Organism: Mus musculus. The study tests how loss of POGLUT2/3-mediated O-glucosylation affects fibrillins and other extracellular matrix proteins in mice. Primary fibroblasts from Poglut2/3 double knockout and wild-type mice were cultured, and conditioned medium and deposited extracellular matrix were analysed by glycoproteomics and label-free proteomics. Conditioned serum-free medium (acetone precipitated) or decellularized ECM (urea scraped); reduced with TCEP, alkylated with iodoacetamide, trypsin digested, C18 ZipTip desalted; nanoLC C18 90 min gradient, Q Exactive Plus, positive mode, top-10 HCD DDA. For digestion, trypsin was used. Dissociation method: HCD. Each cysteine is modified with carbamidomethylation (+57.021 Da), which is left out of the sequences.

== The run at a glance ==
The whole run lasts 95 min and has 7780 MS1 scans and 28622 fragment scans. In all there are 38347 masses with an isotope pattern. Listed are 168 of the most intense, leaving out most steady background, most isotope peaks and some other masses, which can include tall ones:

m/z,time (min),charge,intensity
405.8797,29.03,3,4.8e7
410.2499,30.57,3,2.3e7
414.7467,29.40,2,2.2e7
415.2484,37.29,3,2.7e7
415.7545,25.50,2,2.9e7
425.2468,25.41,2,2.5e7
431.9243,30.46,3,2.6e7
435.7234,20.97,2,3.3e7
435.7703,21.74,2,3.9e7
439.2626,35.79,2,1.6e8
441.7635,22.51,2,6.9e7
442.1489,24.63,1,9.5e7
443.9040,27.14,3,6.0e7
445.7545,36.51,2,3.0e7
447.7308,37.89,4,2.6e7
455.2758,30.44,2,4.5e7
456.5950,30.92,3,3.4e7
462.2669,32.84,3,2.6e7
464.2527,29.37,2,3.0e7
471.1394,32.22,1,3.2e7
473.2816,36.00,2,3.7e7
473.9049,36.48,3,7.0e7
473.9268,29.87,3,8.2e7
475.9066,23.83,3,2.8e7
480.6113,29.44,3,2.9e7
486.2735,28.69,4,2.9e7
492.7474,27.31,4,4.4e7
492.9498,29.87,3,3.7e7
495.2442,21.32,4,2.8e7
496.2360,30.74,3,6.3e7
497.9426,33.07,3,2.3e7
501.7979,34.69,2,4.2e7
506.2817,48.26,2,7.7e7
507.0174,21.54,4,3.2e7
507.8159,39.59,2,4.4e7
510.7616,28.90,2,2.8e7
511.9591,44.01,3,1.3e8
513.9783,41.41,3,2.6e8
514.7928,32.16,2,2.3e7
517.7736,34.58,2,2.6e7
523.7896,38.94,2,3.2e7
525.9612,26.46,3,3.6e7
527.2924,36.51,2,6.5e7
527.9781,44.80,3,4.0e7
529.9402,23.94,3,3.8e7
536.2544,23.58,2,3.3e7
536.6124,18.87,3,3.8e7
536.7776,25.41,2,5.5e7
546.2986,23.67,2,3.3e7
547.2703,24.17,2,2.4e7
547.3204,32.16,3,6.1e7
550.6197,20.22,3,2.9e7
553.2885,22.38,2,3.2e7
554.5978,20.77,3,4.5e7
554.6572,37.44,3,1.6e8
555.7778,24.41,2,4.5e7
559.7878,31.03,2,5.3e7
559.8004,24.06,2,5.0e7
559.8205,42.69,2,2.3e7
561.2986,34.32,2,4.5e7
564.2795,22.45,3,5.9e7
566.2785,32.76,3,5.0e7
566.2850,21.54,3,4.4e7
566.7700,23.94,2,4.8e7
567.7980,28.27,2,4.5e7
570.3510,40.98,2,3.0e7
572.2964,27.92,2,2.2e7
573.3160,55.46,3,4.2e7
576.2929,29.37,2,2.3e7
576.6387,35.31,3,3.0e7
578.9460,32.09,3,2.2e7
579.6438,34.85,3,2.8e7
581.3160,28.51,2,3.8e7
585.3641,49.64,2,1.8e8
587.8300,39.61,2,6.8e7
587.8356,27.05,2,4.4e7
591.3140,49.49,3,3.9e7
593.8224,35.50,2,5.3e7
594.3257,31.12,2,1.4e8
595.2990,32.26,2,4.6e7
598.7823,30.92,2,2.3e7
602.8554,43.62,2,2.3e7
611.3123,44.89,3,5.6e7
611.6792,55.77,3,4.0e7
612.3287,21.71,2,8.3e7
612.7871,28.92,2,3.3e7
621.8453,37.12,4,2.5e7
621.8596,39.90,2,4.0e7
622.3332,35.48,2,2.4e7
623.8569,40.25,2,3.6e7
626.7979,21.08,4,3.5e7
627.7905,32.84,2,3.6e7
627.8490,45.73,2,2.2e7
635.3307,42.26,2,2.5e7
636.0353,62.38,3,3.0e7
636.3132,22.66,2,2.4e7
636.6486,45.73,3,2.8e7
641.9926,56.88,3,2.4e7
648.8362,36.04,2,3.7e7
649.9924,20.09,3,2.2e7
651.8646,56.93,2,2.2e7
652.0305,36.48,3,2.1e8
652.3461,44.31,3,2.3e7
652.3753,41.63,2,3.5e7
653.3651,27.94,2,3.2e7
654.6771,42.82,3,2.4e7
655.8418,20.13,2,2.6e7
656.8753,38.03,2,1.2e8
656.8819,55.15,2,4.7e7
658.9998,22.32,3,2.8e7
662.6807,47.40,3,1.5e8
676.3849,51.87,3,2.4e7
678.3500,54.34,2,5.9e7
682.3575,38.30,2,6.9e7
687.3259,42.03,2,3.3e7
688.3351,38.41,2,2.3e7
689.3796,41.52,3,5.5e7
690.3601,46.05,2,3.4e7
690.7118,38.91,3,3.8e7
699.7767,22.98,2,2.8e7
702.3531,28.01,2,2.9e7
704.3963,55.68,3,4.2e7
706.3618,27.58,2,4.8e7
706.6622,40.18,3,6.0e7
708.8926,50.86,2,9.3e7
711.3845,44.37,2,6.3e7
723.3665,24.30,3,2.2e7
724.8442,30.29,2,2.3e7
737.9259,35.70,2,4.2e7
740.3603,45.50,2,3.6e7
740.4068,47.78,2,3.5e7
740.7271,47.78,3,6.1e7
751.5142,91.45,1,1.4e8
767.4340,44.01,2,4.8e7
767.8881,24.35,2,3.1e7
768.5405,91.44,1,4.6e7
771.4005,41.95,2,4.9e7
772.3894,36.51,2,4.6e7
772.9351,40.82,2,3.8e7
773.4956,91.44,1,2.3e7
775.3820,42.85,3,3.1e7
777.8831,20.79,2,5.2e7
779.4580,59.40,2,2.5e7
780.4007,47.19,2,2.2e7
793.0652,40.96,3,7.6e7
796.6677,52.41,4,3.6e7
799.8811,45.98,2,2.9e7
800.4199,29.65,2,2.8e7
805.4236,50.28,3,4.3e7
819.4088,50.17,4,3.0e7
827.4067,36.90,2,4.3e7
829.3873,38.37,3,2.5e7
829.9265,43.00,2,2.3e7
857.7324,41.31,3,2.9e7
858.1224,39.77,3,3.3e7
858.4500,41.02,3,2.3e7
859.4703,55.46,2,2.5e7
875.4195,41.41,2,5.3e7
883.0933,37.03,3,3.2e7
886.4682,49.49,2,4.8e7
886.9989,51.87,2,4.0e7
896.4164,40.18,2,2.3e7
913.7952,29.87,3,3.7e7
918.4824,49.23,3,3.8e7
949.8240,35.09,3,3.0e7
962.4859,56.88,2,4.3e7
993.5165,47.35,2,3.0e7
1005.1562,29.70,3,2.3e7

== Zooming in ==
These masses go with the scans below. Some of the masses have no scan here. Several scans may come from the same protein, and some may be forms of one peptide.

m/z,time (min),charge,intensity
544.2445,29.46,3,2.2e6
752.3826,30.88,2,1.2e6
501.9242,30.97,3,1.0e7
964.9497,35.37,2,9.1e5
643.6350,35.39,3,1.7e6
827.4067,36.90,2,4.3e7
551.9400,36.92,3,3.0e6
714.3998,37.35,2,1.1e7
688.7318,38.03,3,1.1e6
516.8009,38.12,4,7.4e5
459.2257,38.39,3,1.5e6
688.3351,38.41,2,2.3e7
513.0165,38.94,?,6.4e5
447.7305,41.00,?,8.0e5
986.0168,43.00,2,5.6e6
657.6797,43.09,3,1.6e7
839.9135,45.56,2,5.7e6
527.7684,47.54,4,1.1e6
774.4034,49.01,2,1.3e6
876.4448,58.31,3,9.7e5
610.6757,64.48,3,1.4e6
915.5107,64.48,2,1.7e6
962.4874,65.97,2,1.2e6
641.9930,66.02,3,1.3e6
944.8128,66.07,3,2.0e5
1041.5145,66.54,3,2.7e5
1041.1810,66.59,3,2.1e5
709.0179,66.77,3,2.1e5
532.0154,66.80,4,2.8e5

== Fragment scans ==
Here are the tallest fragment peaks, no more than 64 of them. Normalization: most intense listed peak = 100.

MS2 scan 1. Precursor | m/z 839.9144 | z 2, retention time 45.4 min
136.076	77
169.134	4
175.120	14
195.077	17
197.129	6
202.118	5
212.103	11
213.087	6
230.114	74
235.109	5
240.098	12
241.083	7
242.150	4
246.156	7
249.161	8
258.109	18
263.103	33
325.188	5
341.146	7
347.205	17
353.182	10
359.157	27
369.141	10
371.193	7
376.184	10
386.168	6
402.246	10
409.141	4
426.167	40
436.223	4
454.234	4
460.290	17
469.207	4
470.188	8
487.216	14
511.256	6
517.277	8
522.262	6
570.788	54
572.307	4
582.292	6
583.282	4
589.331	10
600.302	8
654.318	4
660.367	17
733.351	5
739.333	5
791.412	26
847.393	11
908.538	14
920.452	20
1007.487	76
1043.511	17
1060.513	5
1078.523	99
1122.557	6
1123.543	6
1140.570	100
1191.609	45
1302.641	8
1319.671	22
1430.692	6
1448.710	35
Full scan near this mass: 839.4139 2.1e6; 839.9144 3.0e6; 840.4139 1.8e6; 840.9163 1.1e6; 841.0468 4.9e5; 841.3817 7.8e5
Suggested sequence: FDYIPPVNTDDLNR
Probability: 99%
Explained peaks: Y immonium 136.076; y1 175.120; a2 235.109; b2 263.103; y3 402.246; b3 426.167; y4 517.277; y9^2 522.262; y10^2 570.788; b6 733.351; y7 847.393; y9 1043.511; y10-H2O 1122.557; y10-NH3 1123.543; y10 1140.570
Likely co-fragmented peptide: TQEQLASEMAELTAR, 2+, precursor 839.41. Ions: b2 230.114; y2 246.156; y3 347.205; b3 359.157; y4 460.290; b4 487.216; y5 589.331; b5 600.302; y6 660.367; y7 791.412; y8 920.452; y9 1007.487; y10 1078.523; y11 1191.609; y12 1319.671; y13 1448.710

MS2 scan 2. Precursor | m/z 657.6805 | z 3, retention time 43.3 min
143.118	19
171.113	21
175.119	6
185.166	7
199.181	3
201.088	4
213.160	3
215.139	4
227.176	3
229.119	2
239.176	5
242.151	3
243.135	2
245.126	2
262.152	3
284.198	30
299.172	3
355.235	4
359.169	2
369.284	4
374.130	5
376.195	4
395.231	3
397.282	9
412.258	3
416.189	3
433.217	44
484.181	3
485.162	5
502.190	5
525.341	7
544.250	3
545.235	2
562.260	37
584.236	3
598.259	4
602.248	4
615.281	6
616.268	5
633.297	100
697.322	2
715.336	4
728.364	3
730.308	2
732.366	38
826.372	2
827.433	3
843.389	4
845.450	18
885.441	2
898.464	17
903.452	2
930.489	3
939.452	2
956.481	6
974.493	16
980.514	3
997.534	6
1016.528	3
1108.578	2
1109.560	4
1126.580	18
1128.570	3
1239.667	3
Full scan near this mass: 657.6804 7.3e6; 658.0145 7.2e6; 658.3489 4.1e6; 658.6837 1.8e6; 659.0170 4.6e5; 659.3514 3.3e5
Suggested sequence: AVLLQGSNDVELVAEGNSR
Probability: 99%
Explained peaks: a2 143.118; b2 171.113; y1 175.119; internal VL-CO 185.166; internal LL-CO 199.181; internal AE 201.088; internal VL 213.160; internal EL-CO 215.139; internal LL 227.176; internal VE 229.119; internal LQ 242.151; internal EL 243.135; y2-NH3 245.126; y2 262.152; b3 284.198; internal LQG 299.172; internal LLQ 355.235; y3-NH3 359.169; a4 369.284; internal GSND 374.130; y3 376.195; b4 397.282; internal LLQG 412.258; y4-NH3 416.189; y4 433.217; b5 525.341; y5-H2O 544.250; y5-NH3 545.235; y5 562.260; y6-H2O 615.281; y6-NH3 616.268; y6 633.297; y7-NH3 715.336; y7 732.366; y8-H2O 827.433; y8 845.450; b9 898.464; y9-H2O 956.481; y9 974.493; b10-NH3 980.514; b10 997.534; b11-NH3 1109.560; b11 1126.580; b12 1239.667

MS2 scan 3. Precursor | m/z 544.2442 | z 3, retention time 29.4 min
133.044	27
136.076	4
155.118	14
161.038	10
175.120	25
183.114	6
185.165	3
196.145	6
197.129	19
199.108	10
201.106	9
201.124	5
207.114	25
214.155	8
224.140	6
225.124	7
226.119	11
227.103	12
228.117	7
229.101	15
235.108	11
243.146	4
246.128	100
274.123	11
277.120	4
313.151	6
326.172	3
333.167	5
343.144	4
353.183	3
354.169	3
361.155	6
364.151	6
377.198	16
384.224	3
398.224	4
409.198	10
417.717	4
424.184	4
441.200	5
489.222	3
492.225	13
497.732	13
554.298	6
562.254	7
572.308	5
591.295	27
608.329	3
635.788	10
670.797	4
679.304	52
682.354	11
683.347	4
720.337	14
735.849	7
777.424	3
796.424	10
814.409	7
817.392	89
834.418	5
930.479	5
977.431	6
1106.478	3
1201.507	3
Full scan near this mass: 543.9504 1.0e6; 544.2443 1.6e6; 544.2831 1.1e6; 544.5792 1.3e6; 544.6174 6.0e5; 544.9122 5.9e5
Suggested sequence: CLSFECPENYRR
Probability: 99%
Explained peaks: a1 133.044; Y immonium 136.076; y1 175.120; internal LS-H2O 183.114; internal PE-CO 199.108; internal LS 201.124; internal SF-CO 207.114; internal PE 227.103; internal SF 235.108; a2 246.128; b2 274.123; internal FE 277.120; b3-H2O 343.144; b3 361.155; internal SFE 364.151; y6-NH3^2 409.198; y6^2 417.717; y7-NH3^2 489.222; y7^2 497.732; y8^2 562.254; y4 608.329; y9^2 635.788; y10-NH3^2 670.797; y10^2 679.304; y11^2 735.849; y6-NH3 817.392; y6 834.418; y7-NH3 977.431; y8-NH3 1106.478
Likely co-fragmented peptide: QLESNKIPEVDMAR, 3+, precursor 543.95. Ions: y3 377.198; y4 492.225; y5 591.295; y6 720.337; y8 930.479

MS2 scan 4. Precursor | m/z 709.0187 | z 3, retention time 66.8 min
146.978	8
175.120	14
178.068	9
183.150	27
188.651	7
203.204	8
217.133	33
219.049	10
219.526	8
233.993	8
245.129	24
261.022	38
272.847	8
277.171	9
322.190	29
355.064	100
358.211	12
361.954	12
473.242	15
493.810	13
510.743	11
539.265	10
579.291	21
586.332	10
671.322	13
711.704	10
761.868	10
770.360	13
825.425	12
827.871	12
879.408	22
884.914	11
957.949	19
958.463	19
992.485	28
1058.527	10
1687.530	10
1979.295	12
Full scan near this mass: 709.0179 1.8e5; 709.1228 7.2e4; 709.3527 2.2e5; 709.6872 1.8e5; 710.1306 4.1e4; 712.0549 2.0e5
Suggested sequence: LPFLDIAPLDIGGADQEFR, carrying a calcium ion in place of two protons (+37.947 Da) at an undetermined site
Probability: 90%
Explained peaks: y1 175.120; a2 183.150; y2 322.190; b3 358.211; internal PFLD 473.242; y4 579.291; b5 586.332; y18^3 671.322; y14^2 770.360; y15^2 827.871; y8 879.408; y17^2 957.949; y9 992.485

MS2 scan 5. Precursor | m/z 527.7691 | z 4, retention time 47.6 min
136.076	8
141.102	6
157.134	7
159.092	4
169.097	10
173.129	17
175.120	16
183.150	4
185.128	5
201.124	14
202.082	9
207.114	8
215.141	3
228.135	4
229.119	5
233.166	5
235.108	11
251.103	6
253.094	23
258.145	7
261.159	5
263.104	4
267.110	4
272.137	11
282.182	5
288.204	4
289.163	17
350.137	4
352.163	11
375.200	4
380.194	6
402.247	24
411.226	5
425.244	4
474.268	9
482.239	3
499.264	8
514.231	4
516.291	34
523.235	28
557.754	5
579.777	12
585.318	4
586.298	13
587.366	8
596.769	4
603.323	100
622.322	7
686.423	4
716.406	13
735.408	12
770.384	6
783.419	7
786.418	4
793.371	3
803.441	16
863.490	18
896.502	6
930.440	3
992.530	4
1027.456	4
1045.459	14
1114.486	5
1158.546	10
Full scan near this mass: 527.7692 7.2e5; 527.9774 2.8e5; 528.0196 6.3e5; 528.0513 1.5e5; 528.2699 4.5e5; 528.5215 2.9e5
Suggested sequence: DHVKDTSFDLFSISNINR
Probability: 99%
Explained peaks: internal SI-CO 173.129; y1 175.120; internal SI 201.124; internal SN 202.082; internal SF-CO 207.114; internal NI 228.135; internal DL 229.119; internal LF-CO 233.166; internal SF 235.108; b2 253.094; internal LF 261.159; internal FD 263.104; y2-NH3 272.137; y2 289.163; internal SFD 350.137; b3 352.163; y3 402.247; y4-NH3 499.264; b9-H2O^2 514.231; y4 516.291; b9^2 523.235; b10^2 579.777; y5-H2O 585.318; y15^3 586.298; y5 603.323; y6 716.406; y7-NH3 786.418; y7 803.441; b8 930.440; b9-H2O 1027.456; b9 1045.459; b10 1158.546

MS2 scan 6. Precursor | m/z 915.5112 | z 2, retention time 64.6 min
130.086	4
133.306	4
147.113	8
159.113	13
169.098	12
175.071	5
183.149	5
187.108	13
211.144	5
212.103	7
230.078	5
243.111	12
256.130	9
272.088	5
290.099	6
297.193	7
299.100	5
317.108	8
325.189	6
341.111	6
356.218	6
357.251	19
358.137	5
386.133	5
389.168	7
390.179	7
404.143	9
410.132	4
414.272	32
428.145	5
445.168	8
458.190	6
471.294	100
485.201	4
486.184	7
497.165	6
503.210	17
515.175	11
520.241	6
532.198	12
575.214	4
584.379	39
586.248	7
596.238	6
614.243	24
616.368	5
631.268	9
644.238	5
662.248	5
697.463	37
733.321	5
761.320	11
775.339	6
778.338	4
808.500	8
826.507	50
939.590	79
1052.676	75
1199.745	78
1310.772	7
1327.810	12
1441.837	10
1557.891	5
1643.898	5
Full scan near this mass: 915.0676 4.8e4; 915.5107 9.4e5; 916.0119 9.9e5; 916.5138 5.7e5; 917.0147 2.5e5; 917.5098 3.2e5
Suggested sequence: VSSDNQFLLELIGGPLK
Probability: 99%
Explained peaks: y1-NH3 130.086; y1 147.113; a2 159.113; b2-H2O 169.098; internal SS 175.071; internal PL-CO 183.149; b2 187.108; internal PL 211.144; internal GGP 212.103; internal DN 230.078; internal NQ 243.111; b3-H2O 256.130; internal SSD-H2O 272.088; internal SSD 290.099; internal SDN-H2O 299.100; internal SDN 317.108; internal IGGP 325.189; internal LLE 356.218; y3 357.251; internal DNQ 358.137; b4 389.168; internal NQF 390.179; internal SSDN 404.143; y4 414.272; internal SDNQ 445.168; y5 471.294; b5-H2O 485.201; b5-NH3 486.184; b5 503.210; y6 584.379; b6-NH3 614.243; b6 631.268; y7 697.463; b7-NH3 761.320; b7 778.338; y8-H2O 808.500; y8 826.507; y9 939.590; y10 1052.676; y11 1199.745; y12-NH3 1310.772; y12 1327.810; y13 1441.837; y15 1643.898

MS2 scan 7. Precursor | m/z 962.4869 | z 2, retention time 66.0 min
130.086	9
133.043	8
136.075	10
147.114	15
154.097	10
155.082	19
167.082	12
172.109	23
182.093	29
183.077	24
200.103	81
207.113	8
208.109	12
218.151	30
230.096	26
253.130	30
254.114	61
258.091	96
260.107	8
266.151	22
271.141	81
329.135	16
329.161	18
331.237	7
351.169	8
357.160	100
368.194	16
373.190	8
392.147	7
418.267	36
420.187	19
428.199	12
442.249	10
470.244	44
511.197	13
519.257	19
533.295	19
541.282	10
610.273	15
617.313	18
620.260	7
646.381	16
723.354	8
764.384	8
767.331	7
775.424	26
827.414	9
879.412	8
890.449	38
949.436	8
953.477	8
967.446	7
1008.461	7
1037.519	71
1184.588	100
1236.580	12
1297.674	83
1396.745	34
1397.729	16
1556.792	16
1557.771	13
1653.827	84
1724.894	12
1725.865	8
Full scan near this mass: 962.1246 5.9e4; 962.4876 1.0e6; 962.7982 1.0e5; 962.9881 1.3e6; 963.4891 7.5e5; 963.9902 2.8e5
Suggested sequence: QAAPCVLFFDELDSIAK
Probability: 99%
Explained peaks: y1-NH3 130.086; C(cam) immonium 133.043; y1 147.114; a2 172.109; b2-H2O 182.093; b2-NH3 183.077; b2 200.103; y2 218.151; internal PC-CO 230.096; b3-H2O 253.130; b3-NH3 254.114; internal PC 258.091; internal CV 260.107; b3 271.141; y3 331.237; b4-NH3 351.169; internal PCV 357.160; b4 368.194; internal CVL 373.190; internal FDE 392.147; y4 418.267; internal APCV 428.199; internal PCVL 470.244; b5-NH3 511.197; y9^2 519.257; y5 533.295; b6-NH3 610.273; internal PCVLF 617.313; y6 646.381; b7-NH3 723.354; internal PCVLFF 764.384; y7 775.424; y14^2 827.414; y8 890.449; precursor-H2O^2 953.477; y9 1037.519; y10 1184.588; y11 1297.674; y12 1396.745; y14 1653.827

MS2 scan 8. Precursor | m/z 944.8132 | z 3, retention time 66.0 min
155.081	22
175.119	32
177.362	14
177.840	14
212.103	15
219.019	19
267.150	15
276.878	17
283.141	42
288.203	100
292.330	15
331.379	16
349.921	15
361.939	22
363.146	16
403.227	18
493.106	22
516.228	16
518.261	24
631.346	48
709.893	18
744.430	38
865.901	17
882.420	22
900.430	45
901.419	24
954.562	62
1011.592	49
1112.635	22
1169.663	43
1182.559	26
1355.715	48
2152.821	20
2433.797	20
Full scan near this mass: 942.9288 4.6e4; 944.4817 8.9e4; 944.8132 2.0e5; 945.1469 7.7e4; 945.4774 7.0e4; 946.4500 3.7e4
Suggested sequence: ELGCGGALAAPGGAFFGEGTGPIILDDLR via the M+1 peak
Probability: 90%
Explained peaks: internal PG 155.081; y1 175.119; internal PGG 212.103; internal APGG 283.141; y2 288.203; y3 403.227; y4 518.261; y5 631.346; y6 744.430; b10-H2O 882.420; b10 900.430; y8 954.562; y9 1011.592; y10 1112.635; y11 1169.663; b14 1182.559; y13 1355.715

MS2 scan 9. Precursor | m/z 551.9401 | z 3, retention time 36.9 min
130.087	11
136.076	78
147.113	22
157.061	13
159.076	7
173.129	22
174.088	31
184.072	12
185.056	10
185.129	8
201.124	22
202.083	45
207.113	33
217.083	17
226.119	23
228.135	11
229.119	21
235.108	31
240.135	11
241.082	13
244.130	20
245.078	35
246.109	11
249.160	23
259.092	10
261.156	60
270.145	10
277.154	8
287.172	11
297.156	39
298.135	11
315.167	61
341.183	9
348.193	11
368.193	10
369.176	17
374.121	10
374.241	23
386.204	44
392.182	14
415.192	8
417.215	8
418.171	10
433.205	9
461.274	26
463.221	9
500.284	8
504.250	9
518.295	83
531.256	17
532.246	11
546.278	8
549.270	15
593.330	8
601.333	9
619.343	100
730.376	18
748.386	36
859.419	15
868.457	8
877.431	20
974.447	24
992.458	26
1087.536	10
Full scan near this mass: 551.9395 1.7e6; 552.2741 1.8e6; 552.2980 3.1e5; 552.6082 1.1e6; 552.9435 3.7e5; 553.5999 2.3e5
Suggested sequence: NSIAYLDEETGSLNK
Probability: 99%
Explained peaks: y1-NH3 130.087; Y immonium 136.076; y1 147.113; internal TG 159.076; internal SI-CO 173.129; a2 174.088; b2-H2O 184.072; b2-NH3 185.056; internal IA 185.129; internal SI 201.124; b2 202.083; internal AY-CO 207.113; internal DE-CO 217.083; internal LN 228.135; internal LD 229.119; internal AY 235.108; internal EE-H2O 241.082; y2-NH3 244.130; internal DE 245.078; internal TGS 246.109; internal YL-CO 249.160; internal EE 259.092; y2 261.156; internal YL 277.154; a3 287.172; b3-H2O 297.156; b3 315.167; internal IAY 348.193; b4-H2O 368.193; b4-NH3 369.176; internal DEE 374.121; y3 374.241; b4 386.204; internal YLD 392.182; y4 461.274; internal AYLD 463.221; y5-H2O 500.284; y5 518.295; b5-H2O 531.256; b5-NH3 532.246; b5 549.270; y6-H2O 601.333; y6 619.343; y7-H2O 730.376; y7 748.386; y8-H2O 859.419; y8 877.431; y9-H2O 974.447; y9 992.458; y10-H2O 1087.536

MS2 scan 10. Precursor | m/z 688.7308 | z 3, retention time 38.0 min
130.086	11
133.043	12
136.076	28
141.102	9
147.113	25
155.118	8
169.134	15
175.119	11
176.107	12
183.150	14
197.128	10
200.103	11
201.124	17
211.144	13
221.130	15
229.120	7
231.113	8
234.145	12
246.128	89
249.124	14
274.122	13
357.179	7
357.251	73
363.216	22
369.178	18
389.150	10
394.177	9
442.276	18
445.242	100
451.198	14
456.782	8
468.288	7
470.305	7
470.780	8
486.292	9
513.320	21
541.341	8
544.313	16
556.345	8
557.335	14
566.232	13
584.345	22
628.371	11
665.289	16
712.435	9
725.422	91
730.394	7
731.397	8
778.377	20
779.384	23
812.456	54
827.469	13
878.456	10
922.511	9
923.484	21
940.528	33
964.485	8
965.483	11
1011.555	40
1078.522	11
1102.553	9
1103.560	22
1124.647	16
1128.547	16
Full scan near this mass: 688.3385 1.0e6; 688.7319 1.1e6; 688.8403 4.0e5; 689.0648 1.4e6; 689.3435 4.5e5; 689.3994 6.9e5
Suggested sequence: KVNEIKDILAQSPAAEPLK
Probability: 99%
Explained peaks: y1-NH3 130.086; y1 147.113; internal AQ 200.103; internal DI-CO 201.124; b2-NH3 211.144; internal DI 229.120; internal NEI 357.179; y3 357.251; y7^2 363.216; internal PAAE 369.178; y4-H2O 468.288; b8^2 470.780; y4 486.292; a5 556.345; y5 557.335; b5 584.345; y6 628.371; b6 712.435; y7 725.422; y8 812.456; b7 827.469; y9-H2O 922.511; y9-NH3 923.484; y9 940.528; y10 1011.555; y11 1124.647
Likely co-fragmented peptide: FTYSVLVDGCSK, 2+, precursor 688.34. Ions: y2 234.145; b2 249.124; y3 394.177; y4 451.198; y7 778.377; y9 964.485

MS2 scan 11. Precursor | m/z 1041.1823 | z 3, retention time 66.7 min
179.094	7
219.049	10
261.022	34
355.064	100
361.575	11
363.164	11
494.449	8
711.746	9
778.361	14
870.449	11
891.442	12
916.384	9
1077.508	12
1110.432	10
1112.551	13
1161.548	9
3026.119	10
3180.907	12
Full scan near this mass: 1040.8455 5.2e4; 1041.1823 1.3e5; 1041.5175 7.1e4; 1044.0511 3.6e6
Suggested sequence: VLGCGGALAAPGGAFFGEGTGPVWLSELNCR via the M+1 peak
Probability: 60%
Explained peaks: y6 778.361; b10 870.449; y7 891.442; y8 1077.508; y22^2 1161.548

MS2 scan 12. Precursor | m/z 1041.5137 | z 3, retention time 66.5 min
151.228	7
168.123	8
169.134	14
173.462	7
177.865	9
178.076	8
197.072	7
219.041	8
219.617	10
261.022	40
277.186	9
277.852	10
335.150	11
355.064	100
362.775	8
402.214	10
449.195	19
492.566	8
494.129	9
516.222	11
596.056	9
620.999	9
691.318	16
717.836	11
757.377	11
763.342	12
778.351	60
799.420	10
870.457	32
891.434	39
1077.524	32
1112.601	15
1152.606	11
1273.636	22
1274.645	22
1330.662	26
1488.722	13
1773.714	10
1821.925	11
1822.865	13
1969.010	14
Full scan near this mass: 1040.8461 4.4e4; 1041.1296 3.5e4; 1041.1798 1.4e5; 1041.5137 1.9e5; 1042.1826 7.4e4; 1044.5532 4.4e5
Suggested sequence: VLGCGGALAAPGGAFFGEGTGPVWLSELNCR via the M+2 peak
Probability: 90%
Explained peaks: y2 335.150; y3 449.195; y5 691.318; y6 778.351; b9 799.420; b10 870.457; y7 891.434; y8 1077.524; y10 1273.636; y10 iso1 1274.645; y11 1330.662; y13 1488.722

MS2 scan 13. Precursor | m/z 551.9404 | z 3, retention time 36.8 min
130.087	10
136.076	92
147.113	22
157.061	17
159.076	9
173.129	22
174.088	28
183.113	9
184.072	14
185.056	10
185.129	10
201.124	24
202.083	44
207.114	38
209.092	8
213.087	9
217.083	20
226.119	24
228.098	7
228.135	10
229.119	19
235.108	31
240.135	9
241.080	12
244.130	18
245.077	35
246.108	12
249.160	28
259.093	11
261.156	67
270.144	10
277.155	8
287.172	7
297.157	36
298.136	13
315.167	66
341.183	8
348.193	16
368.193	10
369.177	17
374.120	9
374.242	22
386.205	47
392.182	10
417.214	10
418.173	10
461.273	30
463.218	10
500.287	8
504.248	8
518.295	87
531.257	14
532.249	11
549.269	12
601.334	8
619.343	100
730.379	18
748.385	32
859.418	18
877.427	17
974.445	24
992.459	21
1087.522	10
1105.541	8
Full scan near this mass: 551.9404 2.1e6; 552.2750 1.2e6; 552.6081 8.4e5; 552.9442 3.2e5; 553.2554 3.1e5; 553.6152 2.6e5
Same precursor as scan 9 and at about the same time. Recurring here: scan 9's y2, y3, y4, y5, y6, y7, y8 and y9.
Suggested sequence: NSIAYLDEETGSLNK
Probability: 99%
Explained peaks: y1-NH3 130.087; Y immonium 136.076; y1 147.113; internal TG 159.076; internal SI-CO 173.129; a2 174.088; internal SI-H2O 183.113; b2-H2O 184.072; b2-NH3 185.056; internal IA 185.129; internal SI 201.124; b2 202.083; internal AY-CO 207.114; internal DE-CO 217.083; internal TGS-H2O 228.098; internal LN 228.135; internal LD 229.119; internal AY 235.108; internal EE-H2O 241.080; y2-NH3 244.130; internal DE 245.077; internal TGS 246.108; internal YL-CO 249.160; internal EE 259.093; y2 261.156; internal YL 277.155; a3 287.172; b3-H2O 297.157; b3 315.167; internal IAY 348.193; b4-H2O 368.193; b4-NH3 369.177; internal DEE 374.120; y3 374.242; b4 386.205; internal YLD 392.182; y4 461.273; internal AYLD 463.218; y5-H2O 500.287; y5 518.295; b5-H2O 531.257; b5 549.269; y6-H2O 601.334; y6 619.343; y7-H2O 730.379; y7 748.385; y8-H2O 859.418; y8 877.427; y9-H2O 974.445; y9 992.459; y10-H2O 1087.522; y10 1105.541

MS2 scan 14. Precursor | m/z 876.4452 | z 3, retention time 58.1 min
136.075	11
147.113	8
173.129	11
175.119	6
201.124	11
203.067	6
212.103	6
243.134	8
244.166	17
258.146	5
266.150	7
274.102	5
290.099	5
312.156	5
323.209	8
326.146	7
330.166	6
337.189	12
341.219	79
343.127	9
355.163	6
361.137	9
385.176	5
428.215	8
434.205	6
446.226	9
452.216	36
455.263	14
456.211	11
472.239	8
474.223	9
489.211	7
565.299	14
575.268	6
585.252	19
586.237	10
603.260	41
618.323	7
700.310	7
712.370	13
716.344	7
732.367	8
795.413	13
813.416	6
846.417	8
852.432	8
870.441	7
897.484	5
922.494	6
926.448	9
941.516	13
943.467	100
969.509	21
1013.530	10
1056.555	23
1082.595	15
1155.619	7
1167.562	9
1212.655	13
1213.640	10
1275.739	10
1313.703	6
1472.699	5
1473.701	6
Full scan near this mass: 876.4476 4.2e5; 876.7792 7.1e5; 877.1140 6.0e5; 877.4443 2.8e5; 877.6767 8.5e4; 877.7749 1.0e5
Suggested sequence: ASDSLEPPAADLFTGVLPNNYNPPK
Probability: 99%
Explained peaks: Y immonium 136.075; y1 147.113; internal SL-CO 173.129; internal SL 201.124; internal SD 203.067; internal PN 212.103; internal LE 243.134; y2 244.166; internal TGV 258.146; internal PPA 266.150; b3 274.102; internal SDS 290.099; internal SLE-H2O 312.156; y3-H2O 323.209; internal PNN 326.146; internal SLE 330.166; internal PPAA 337.189; y3 341.219; b4-H2O 343.127; internal PAAD 355.163; b4 361.137; a5 446.226; internal PPAAD 452.216; y4 455.263; b5-H2O 456.211; y8^2 472.239; b5 474.223; internal PNNY 489.211; internal PPAADL 565.299; a6 575.268; b6-H2O 585.252; b6 603.260; y5 618.323; b7 700.310; y6 732.367; y7 846.417; precursor-H2O^3 870.441; y8-NH3 926.448; y8 943.467; y9 1056.555; y10 1155.619; b12 1167.562; y11 1212.655; y12 1313.703; b15 1472.699; b15 iso1 1473.701

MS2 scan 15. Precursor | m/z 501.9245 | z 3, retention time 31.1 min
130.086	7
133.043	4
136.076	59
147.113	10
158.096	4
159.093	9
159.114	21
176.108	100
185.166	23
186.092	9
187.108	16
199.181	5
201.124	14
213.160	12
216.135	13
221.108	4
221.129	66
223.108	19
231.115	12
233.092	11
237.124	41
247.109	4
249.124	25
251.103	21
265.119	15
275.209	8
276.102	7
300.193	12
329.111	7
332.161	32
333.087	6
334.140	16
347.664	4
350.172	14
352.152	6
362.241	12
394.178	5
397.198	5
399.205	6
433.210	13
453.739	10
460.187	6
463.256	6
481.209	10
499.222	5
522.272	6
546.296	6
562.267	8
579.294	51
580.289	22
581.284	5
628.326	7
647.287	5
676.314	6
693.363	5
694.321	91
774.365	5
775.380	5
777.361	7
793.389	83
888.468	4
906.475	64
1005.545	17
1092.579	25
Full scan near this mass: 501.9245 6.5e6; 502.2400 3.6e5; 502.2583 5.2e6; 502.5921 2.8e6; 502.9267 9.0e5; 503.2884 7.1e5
Suggested sequence: FTYSVLVDGCSKK
Probability: 99%
Explained peaks: y1-NH3 130.086; C(cam) immonium 133.043; Y immonium 136.076; y1 147.113; internal SV-CO 159.114; internal VL-CO 185.166; internal SV 187.108; internal VL 213.160; internal SK 216.135; a2 221.129; internal YS-CO 223.108; b2-H2O 231.115; internal YS-H2O 233.092; internal TY-CO 237.124; internal TY-H2O 247.109; b2 249.124; internal YS 251.103; internal TY 265.119; y2 275.209; internal SVL 300.193; internal YSV-H2O 332.161; internal DGC 333.087; internal TYS-H2O 334.140; y6^2 347.664; internal YSV 350.172; internal TYS 352.152; y3 362.241; b3-H2O 394.178; y7^2 397.198; y8^2 453.739; internal YSVL 463.256; b4-H2O 481.209; b4 499.222; y4 522.272; y5-NH3 562.267; y5 579.294; y11^2 628.326; y6-H2O 676.314; b6-H2O 693.363; y6 694.321; y7-H2O 775.380; y7 793.389; y8-H2O 888.468; y8 906.475; y9 1005.545; y10 1092.579

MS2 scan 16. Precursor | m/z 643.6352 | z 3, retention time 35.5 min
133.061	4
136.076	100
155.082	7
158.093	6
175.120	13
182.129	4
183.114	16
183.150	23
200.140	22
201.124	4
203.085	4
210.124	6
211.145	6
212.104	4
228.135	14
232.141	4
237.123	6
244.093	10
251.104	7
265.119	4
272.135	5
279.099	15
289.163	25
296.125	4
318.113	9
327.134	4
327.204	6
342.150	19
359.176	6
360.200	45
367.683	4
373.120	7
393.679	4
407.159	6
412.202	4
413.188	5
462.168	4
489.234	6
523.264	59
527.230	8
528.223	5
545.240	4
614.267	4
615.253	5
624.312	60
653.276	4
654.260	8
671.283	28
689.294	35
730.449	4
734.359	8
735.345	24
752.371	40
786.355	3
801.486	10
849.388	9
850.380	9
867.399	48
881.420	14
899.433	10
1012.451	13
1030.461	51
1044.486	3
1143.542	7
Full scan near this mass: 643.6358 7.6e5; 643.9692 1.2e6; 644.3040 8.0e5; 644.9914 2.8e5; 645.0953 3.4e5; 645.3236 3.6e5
Suggested sequence: QVMADSGPIYDQTYAGGR
Probability: 99%
Explained peaks: Y immonium 136.076; internal GP 155.082; y1-NH3 158.093; y1 175.120; internal PI-CO 183.150; a2 200.140; internal MA 203.085; b2-H2O 210.124; internal PI 211.145; b2 228.135; y2 232.141; internal TY-CO 237.123; internal DQ 244.093; internal YD-CO 251.104; internal TY 265.119; y3-NH3 272.135; internal YD 279.099; y3 289.163; internal MAD 318.113; b3-NH3 342.150; b3 359.176; y4 360.200; y7-H2O^2 367.683; internal YDQ 407.159; b4-H2O 412.202; b4-NH3 413.188; internal PIYD 489.234; y5 523.264; b5-H2O 527.230; b5 545.240; b6-H2O 614.267; y6 624.312; b7-H2O 671.283; b7 689.294; y7-H2O 734.359; y7-NH3 735.345; y7 752.371; b8 786.355; y8-H2O 849.388; y8 867.399; b9-H2O 881.420; b9 899.433; y9-H2O 1012.451; y9 1030.461; b10-H2O 1044.486; y10 1143.542

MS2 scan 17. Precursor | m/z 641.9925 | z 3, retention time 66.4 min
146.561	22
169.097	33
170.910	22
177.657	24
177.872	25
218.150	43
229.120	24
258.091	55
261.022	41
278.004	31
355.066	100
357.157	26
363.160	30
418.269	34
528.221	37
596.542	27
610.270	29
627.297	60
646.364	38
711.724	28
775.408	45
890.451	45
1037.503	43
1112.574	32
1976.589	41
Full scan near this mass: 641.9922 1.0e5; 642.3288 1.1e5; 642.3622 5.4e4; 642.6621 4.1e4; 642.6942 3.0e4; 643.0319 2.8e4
Same neutral mass as scan 7, in a different charge state and at about the same time. The peaks in common include scan 7's y2, y4, y7, y8 and y9.
Suggested sequence: QAAPCVLFFDELDSIAK
Probability: 99%
Explained peaks: y2 218.150; internal PCV 357.157; y4 418.269; b5 528.221; b6-NH3 610.270; b6 627.297; y6 646.364; y7 775.408; y8 890.451; y9 1037.503

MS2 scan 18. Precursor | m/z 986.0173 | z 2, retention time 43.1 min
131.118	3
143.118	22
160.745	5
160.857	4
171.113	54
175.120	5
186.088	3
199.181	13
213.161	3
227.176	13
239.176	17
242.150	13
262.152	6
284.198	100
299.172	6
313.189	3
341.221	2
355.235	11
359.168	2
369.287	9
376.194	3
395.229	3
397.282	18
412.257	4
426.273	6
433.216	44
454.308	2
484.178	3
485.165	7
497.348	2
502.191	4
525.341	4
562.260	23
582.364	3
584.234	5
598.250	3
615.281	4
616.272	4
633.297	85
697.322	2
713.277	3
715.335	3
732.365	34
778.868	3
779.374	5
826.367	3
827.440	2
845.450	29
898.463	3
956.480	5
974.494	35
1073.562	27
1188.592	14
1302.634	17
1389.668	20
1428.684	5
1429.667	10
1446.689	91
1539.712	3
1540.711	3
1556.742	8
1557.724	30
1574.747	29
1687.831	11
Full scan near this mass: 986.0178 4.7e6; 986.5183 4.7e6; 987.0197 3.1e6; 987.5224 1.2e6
The same neutral mass as scan 2, at another charge and at about the same time. The peaks in common include that scan's y2, y3, y4, y5, y6, y7, y8 and y9.
Suggested sequence: AVLLQGSNDVELVAEGNSR
Probability: 99%
Explained peaks: a2 143.118; b2 171.113; y1 175.120; internal QG 186.088; internal LL-CO 199.181; internal VL 213.161; internal LL 227.176; internal LQ 242.150; y2 262.152; b3 284.198; internal LQG 299.172; internal LLQ 355.235; y3-NH3 359.168; a4 369.287; y3 376.194; b4 397.282; internal LLQG 412.257; y4 433.216; a5 497.348; b5 525.341; y5 562.260; b6 582.364; y6-H2O 615.281; y6-NH3 616.272; y6 633.297; y7-NH3 715.335; y7 732.365; y15-H2O^2 778.868; y15-H2O^2 iso1 779.374; y8-H2O 827.440; y8 845.450; b9 898.463; y9-H2O 956.480; y9 974.494; y10 1073.562; y11 1188.592; y12 1302.634; y13 1389.668; y14-H2O 1428.684; y14-NH3 1429.667; y14 1446.689; y15-H2O 1556.742; y15-NH3 1557.724; y15 1574.747; y16 1687.831

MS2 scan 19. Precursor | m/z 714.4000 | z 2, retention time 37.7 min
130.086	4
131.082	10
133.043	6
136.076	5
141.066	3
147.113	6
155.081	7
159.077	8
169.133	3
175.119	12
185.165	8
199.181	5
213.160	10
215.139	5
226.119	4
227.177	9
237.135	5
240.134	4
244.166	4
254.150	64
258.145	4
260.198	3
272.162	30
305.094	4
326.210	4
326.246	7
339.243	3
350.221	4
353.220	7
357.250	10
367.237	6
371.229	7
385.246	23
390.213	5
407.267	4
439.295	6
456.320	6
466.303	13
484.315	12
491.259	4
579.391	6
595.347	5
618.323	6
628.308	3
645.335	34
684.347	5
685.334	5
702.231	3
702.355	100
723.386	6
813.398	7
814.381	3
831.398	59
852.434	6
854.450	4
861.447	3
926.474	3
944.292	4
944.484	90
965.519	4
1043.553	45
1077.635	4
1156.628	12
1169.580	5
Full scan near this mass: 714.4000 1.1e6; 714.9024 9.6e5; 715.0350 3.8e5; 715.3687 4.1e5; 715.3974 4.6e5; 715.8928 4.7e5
Suggested sequence: GTLLVLEGPGTSQR
Probability: 99%
Explained peaks: a2 131.082; b2-H2O 141.066; internal GP 155.081; b2 159.077; y1 175.119; internal LV-CO 185.165; internal LL-CO 199.181; internal LV 213.160; internal TL 215.139; internal LL 227.177; a3 244.166; b3-H2O 254.150; b3 272.162; internal LLV 326.246; a4 357.250; b4-H2O 367.237; b4 385.246; y3 390.213; a5 456.320; b5-H2O 466.303; b5 484.315; y4 491.259; b6-H2O 579.391; y6-NH3 628.308; y6 645.335; y7-H2O 684.347; y7-NH3 685.334; y7 702.355; y8 831.398; y9-H2O 926.474; y9 944.484; y10 1043.553; y11 1156.628

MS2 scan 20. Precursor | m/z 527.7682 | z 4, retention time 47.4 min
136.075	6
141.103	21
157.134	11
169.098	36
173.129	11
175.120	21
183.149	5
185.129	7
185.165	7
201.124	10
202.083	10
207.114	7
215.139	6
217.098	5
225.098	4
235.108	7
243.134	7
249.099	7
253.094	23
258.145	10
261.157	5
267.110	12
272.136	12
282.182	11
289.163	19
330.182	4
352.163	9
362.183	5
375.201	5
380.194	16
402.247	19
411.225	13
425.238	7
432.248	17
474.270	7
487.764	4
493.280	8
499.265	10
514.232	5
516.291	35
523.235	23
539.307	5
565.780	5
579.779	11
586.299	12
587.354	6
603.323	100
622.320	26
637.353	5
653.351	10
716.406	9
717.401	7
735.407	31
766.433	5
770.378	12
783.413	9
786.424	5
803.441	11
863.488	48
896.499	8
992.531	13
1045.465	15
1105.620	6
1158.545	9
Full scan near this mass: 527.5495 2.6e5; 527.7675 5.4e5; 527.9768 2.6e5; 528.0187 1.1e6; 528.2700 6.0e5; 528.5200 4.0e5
The same precursor as scan 5 and at about the same time. Recurring here: that scan's y1, y2, y3, y4, y5, y6, y7 and y15^3.
Suggested sequence: DHVKDTSFDLFSISNINR
Probability: 99%
Explained peaks: internal SI-CO 173.129; y1 175.120; internal SI 201.124; internal SN 202.083; internal SF-CO 207.114; internal SF-H2O 217.098; a2 225.098; internal SF 235.108; b2 253.094; y2-NH3 272.136; y2 289.163; b3 352.163; y3 402.247; y4-NH3 499.265; b9-H2O^2 514.232; y4 516.291; b9^2 523.235; b10^2 579.779; y15^3 586.299; y5 603.323; y6 716.406; y7 803.441; b9 1045.465; b10 1158.545

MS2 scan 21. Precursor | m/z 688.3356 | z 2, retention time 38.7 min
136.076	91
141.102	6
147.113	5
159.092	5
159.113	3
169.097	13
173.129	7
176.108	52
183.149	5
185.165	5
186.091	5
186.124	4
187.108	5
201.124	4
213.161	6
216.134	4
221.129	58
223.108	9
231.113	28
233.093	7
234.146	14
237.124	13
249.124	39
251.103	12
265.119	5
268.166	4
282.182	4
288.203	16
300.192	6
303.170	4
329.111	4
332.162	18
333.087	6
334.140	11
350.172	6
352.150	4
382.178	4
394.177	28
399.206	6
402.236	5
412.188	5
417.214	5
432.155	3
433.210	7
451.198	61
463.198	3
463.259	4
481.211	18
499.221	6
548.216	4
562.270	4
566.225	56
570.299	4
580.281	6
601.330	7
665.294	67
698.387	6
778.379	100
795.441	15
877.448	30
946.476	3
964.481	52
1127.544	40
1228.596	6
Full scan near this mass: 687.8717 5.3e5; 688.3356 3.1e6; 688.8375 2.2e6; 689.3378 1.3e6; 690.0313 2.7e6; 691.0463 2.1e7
Compared with scan 15, the neutral mass is about 128.10 Da lighter. Shared peaks include scan 15's b2, b4 and y1. Moved by the same mass: scan 15's y3 to 234.146 (y2 here), y4 to 394.177 (y3 here), y5 to 451.198 (y4 here), y6 to 566.225 (y5 here), y7 to 665.294 (y6 here).
Suggested sequence: FTYSVLVDGCSK
Probability: 99%
Explained peaks: Y immonium 136.076; y1 147.113; internal SV-CO 159.113; internal SV-H2O 169.097; internal VL-CO 185.165; internal SV 187.108; internal VL 213.161; y2-H2O 216.134; a2 221.129; internal YS-CO 223.108; b2-H2O 231.113; internal YS-H2O 233.093; y2 234.146; internal TY-CO 237.124; b2 249.124; internal YS 251.103; internal TY 265.119; internal SVL-H2O 282.182; internal SVL 300.192; internal YSV-H2O 332.162; internal DGC 333.087; internal TYS-H2O 334.140; internal YSV 350.172; internal TYS 352.150; y3 394.177; b3 412.188; internal VDGC 432.155; y4 451.198; internal YSVL 463.259; b4-H2O 481.211; b4 499.221; y5-H2O 548.216; y5 566.225; b5-H2O 580.281; y6 665.294; y7 778.379; y8 877.448; y9-H2O 946.476; y9 964.481; y10 1127.544; y11 1228.596

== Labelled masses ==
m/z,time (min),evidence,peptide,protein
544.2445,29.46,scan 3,CLSFECPENYRR,Fbln1
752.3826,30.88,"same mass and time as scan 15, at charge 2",FTYSVLVDGCSKK,Col1a2
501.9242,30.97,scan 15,FTYSVLVDGCSKK,Col1a2
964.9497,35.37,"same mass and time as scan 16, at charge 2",QVMADSGPIYDQTYAGGR,Thbs2
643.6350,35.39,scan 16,QVMADSGPIYDQTYAGGR,Thbs2
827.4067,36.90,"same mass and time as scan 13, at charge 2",NSIAYLDEETGSLNK,Col1a2
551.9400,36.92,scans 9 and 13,NSIAYLDEETGSLNK,Col1a2
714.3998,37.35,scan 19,GTLLVLEGPGTSQR,Thbs2
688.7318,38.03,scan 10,KVNEIKDILAQSPAAEPLK,Lamb1
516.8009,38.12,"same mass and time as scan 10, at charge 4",KVNEIKDILAQSPAAEPLK,Lamb1
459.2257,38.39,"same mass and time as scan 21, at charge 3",FTYSVLVDGCSK,Col1a2
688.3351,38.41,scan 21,FTYSVLVDGCSK,Col1a2
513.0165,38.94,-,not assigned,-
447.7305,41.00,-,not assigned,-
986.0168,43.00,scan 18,AVLLQGSNDVELVAEGNSR,Col1a2
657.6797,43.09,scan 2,AVLLQGSNDVELVAEGNSR,Col1a2
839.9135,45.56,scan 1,FDYIPPVNTDDLNR,Thbs2
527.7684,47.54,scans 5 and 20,DHVKDTSFDLFSISNINR,Thbs2
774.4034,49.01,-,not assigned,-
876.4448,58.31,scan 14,ASDSLEPPAADLFTGVLPNNYNPPK,Man2b1
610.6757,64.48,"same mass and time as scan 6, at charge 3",VSSDNQFLLELIGGPLK,Thbs2
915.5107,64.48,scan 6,VSSDNQFLLELIGGPLK,Thbs2
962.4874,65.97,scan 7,QAAPCVLFFDELDSIAK,Vcp
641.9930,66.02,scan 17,QAAPCVLFFDELDSIAK,Vcp
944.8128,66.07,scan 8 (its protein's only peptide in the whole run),ELGCGGALAAPGGAFFGEGTGPIILDDLR via the M+1 peak,Ssc5d (rests on one peptide)
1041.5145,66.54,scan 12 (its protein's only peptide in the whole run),VLGCGGALAAPGGAFFGEGTGPVWLSELNCR via the M+2 peak,Ssc5d (rests on one peptide)
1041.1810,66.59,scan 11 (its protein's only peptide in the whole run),VLGCGGALAAPGGAFFGEGTGPVWLSELNCR via the M+1 peak (uncertain),"Ssc5d, if the peptide is right (rests on one peptide)"
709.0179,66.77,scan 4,"LPFLDIAPLDIGGADQEFR plus a calcium ion in place of two protons (+37.947 Da), site not determined",Col1a2
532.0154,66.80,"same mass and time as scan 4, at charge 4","LPFLDIAPLDIGGADQEFR, carrying a calcium ion in place of two protons (+37.947 Da) at an undetermined site",Col1a2

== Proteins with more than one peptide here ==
- Scans 1, 5, 6, 16, 19 and 20: 5 peptides of Thrombospondin-2 (Thbs2, Q03350). These scans cover residues 20-37, 60-73, 98-111, 297-313 and 1132-1149 of its 1172 residues.
- Scans 2, 4, 9, 13, 15, 18 and 21: 5 peptides of Collagen alpha-2(I) chain (Col1a2, Q01149). These scans cover residues 1280-1326 and 1345-1363 of its 1372 residues.
- Scans 8 and 12: 2 peptides of Soluble scavenger receptor cysteine-rich domain-containing protein SSC5D (Ssc5d, Q8BV57). These scans cover residues 60-90 and 345-373 of its 1371 residues. Scan 11 may belong here too.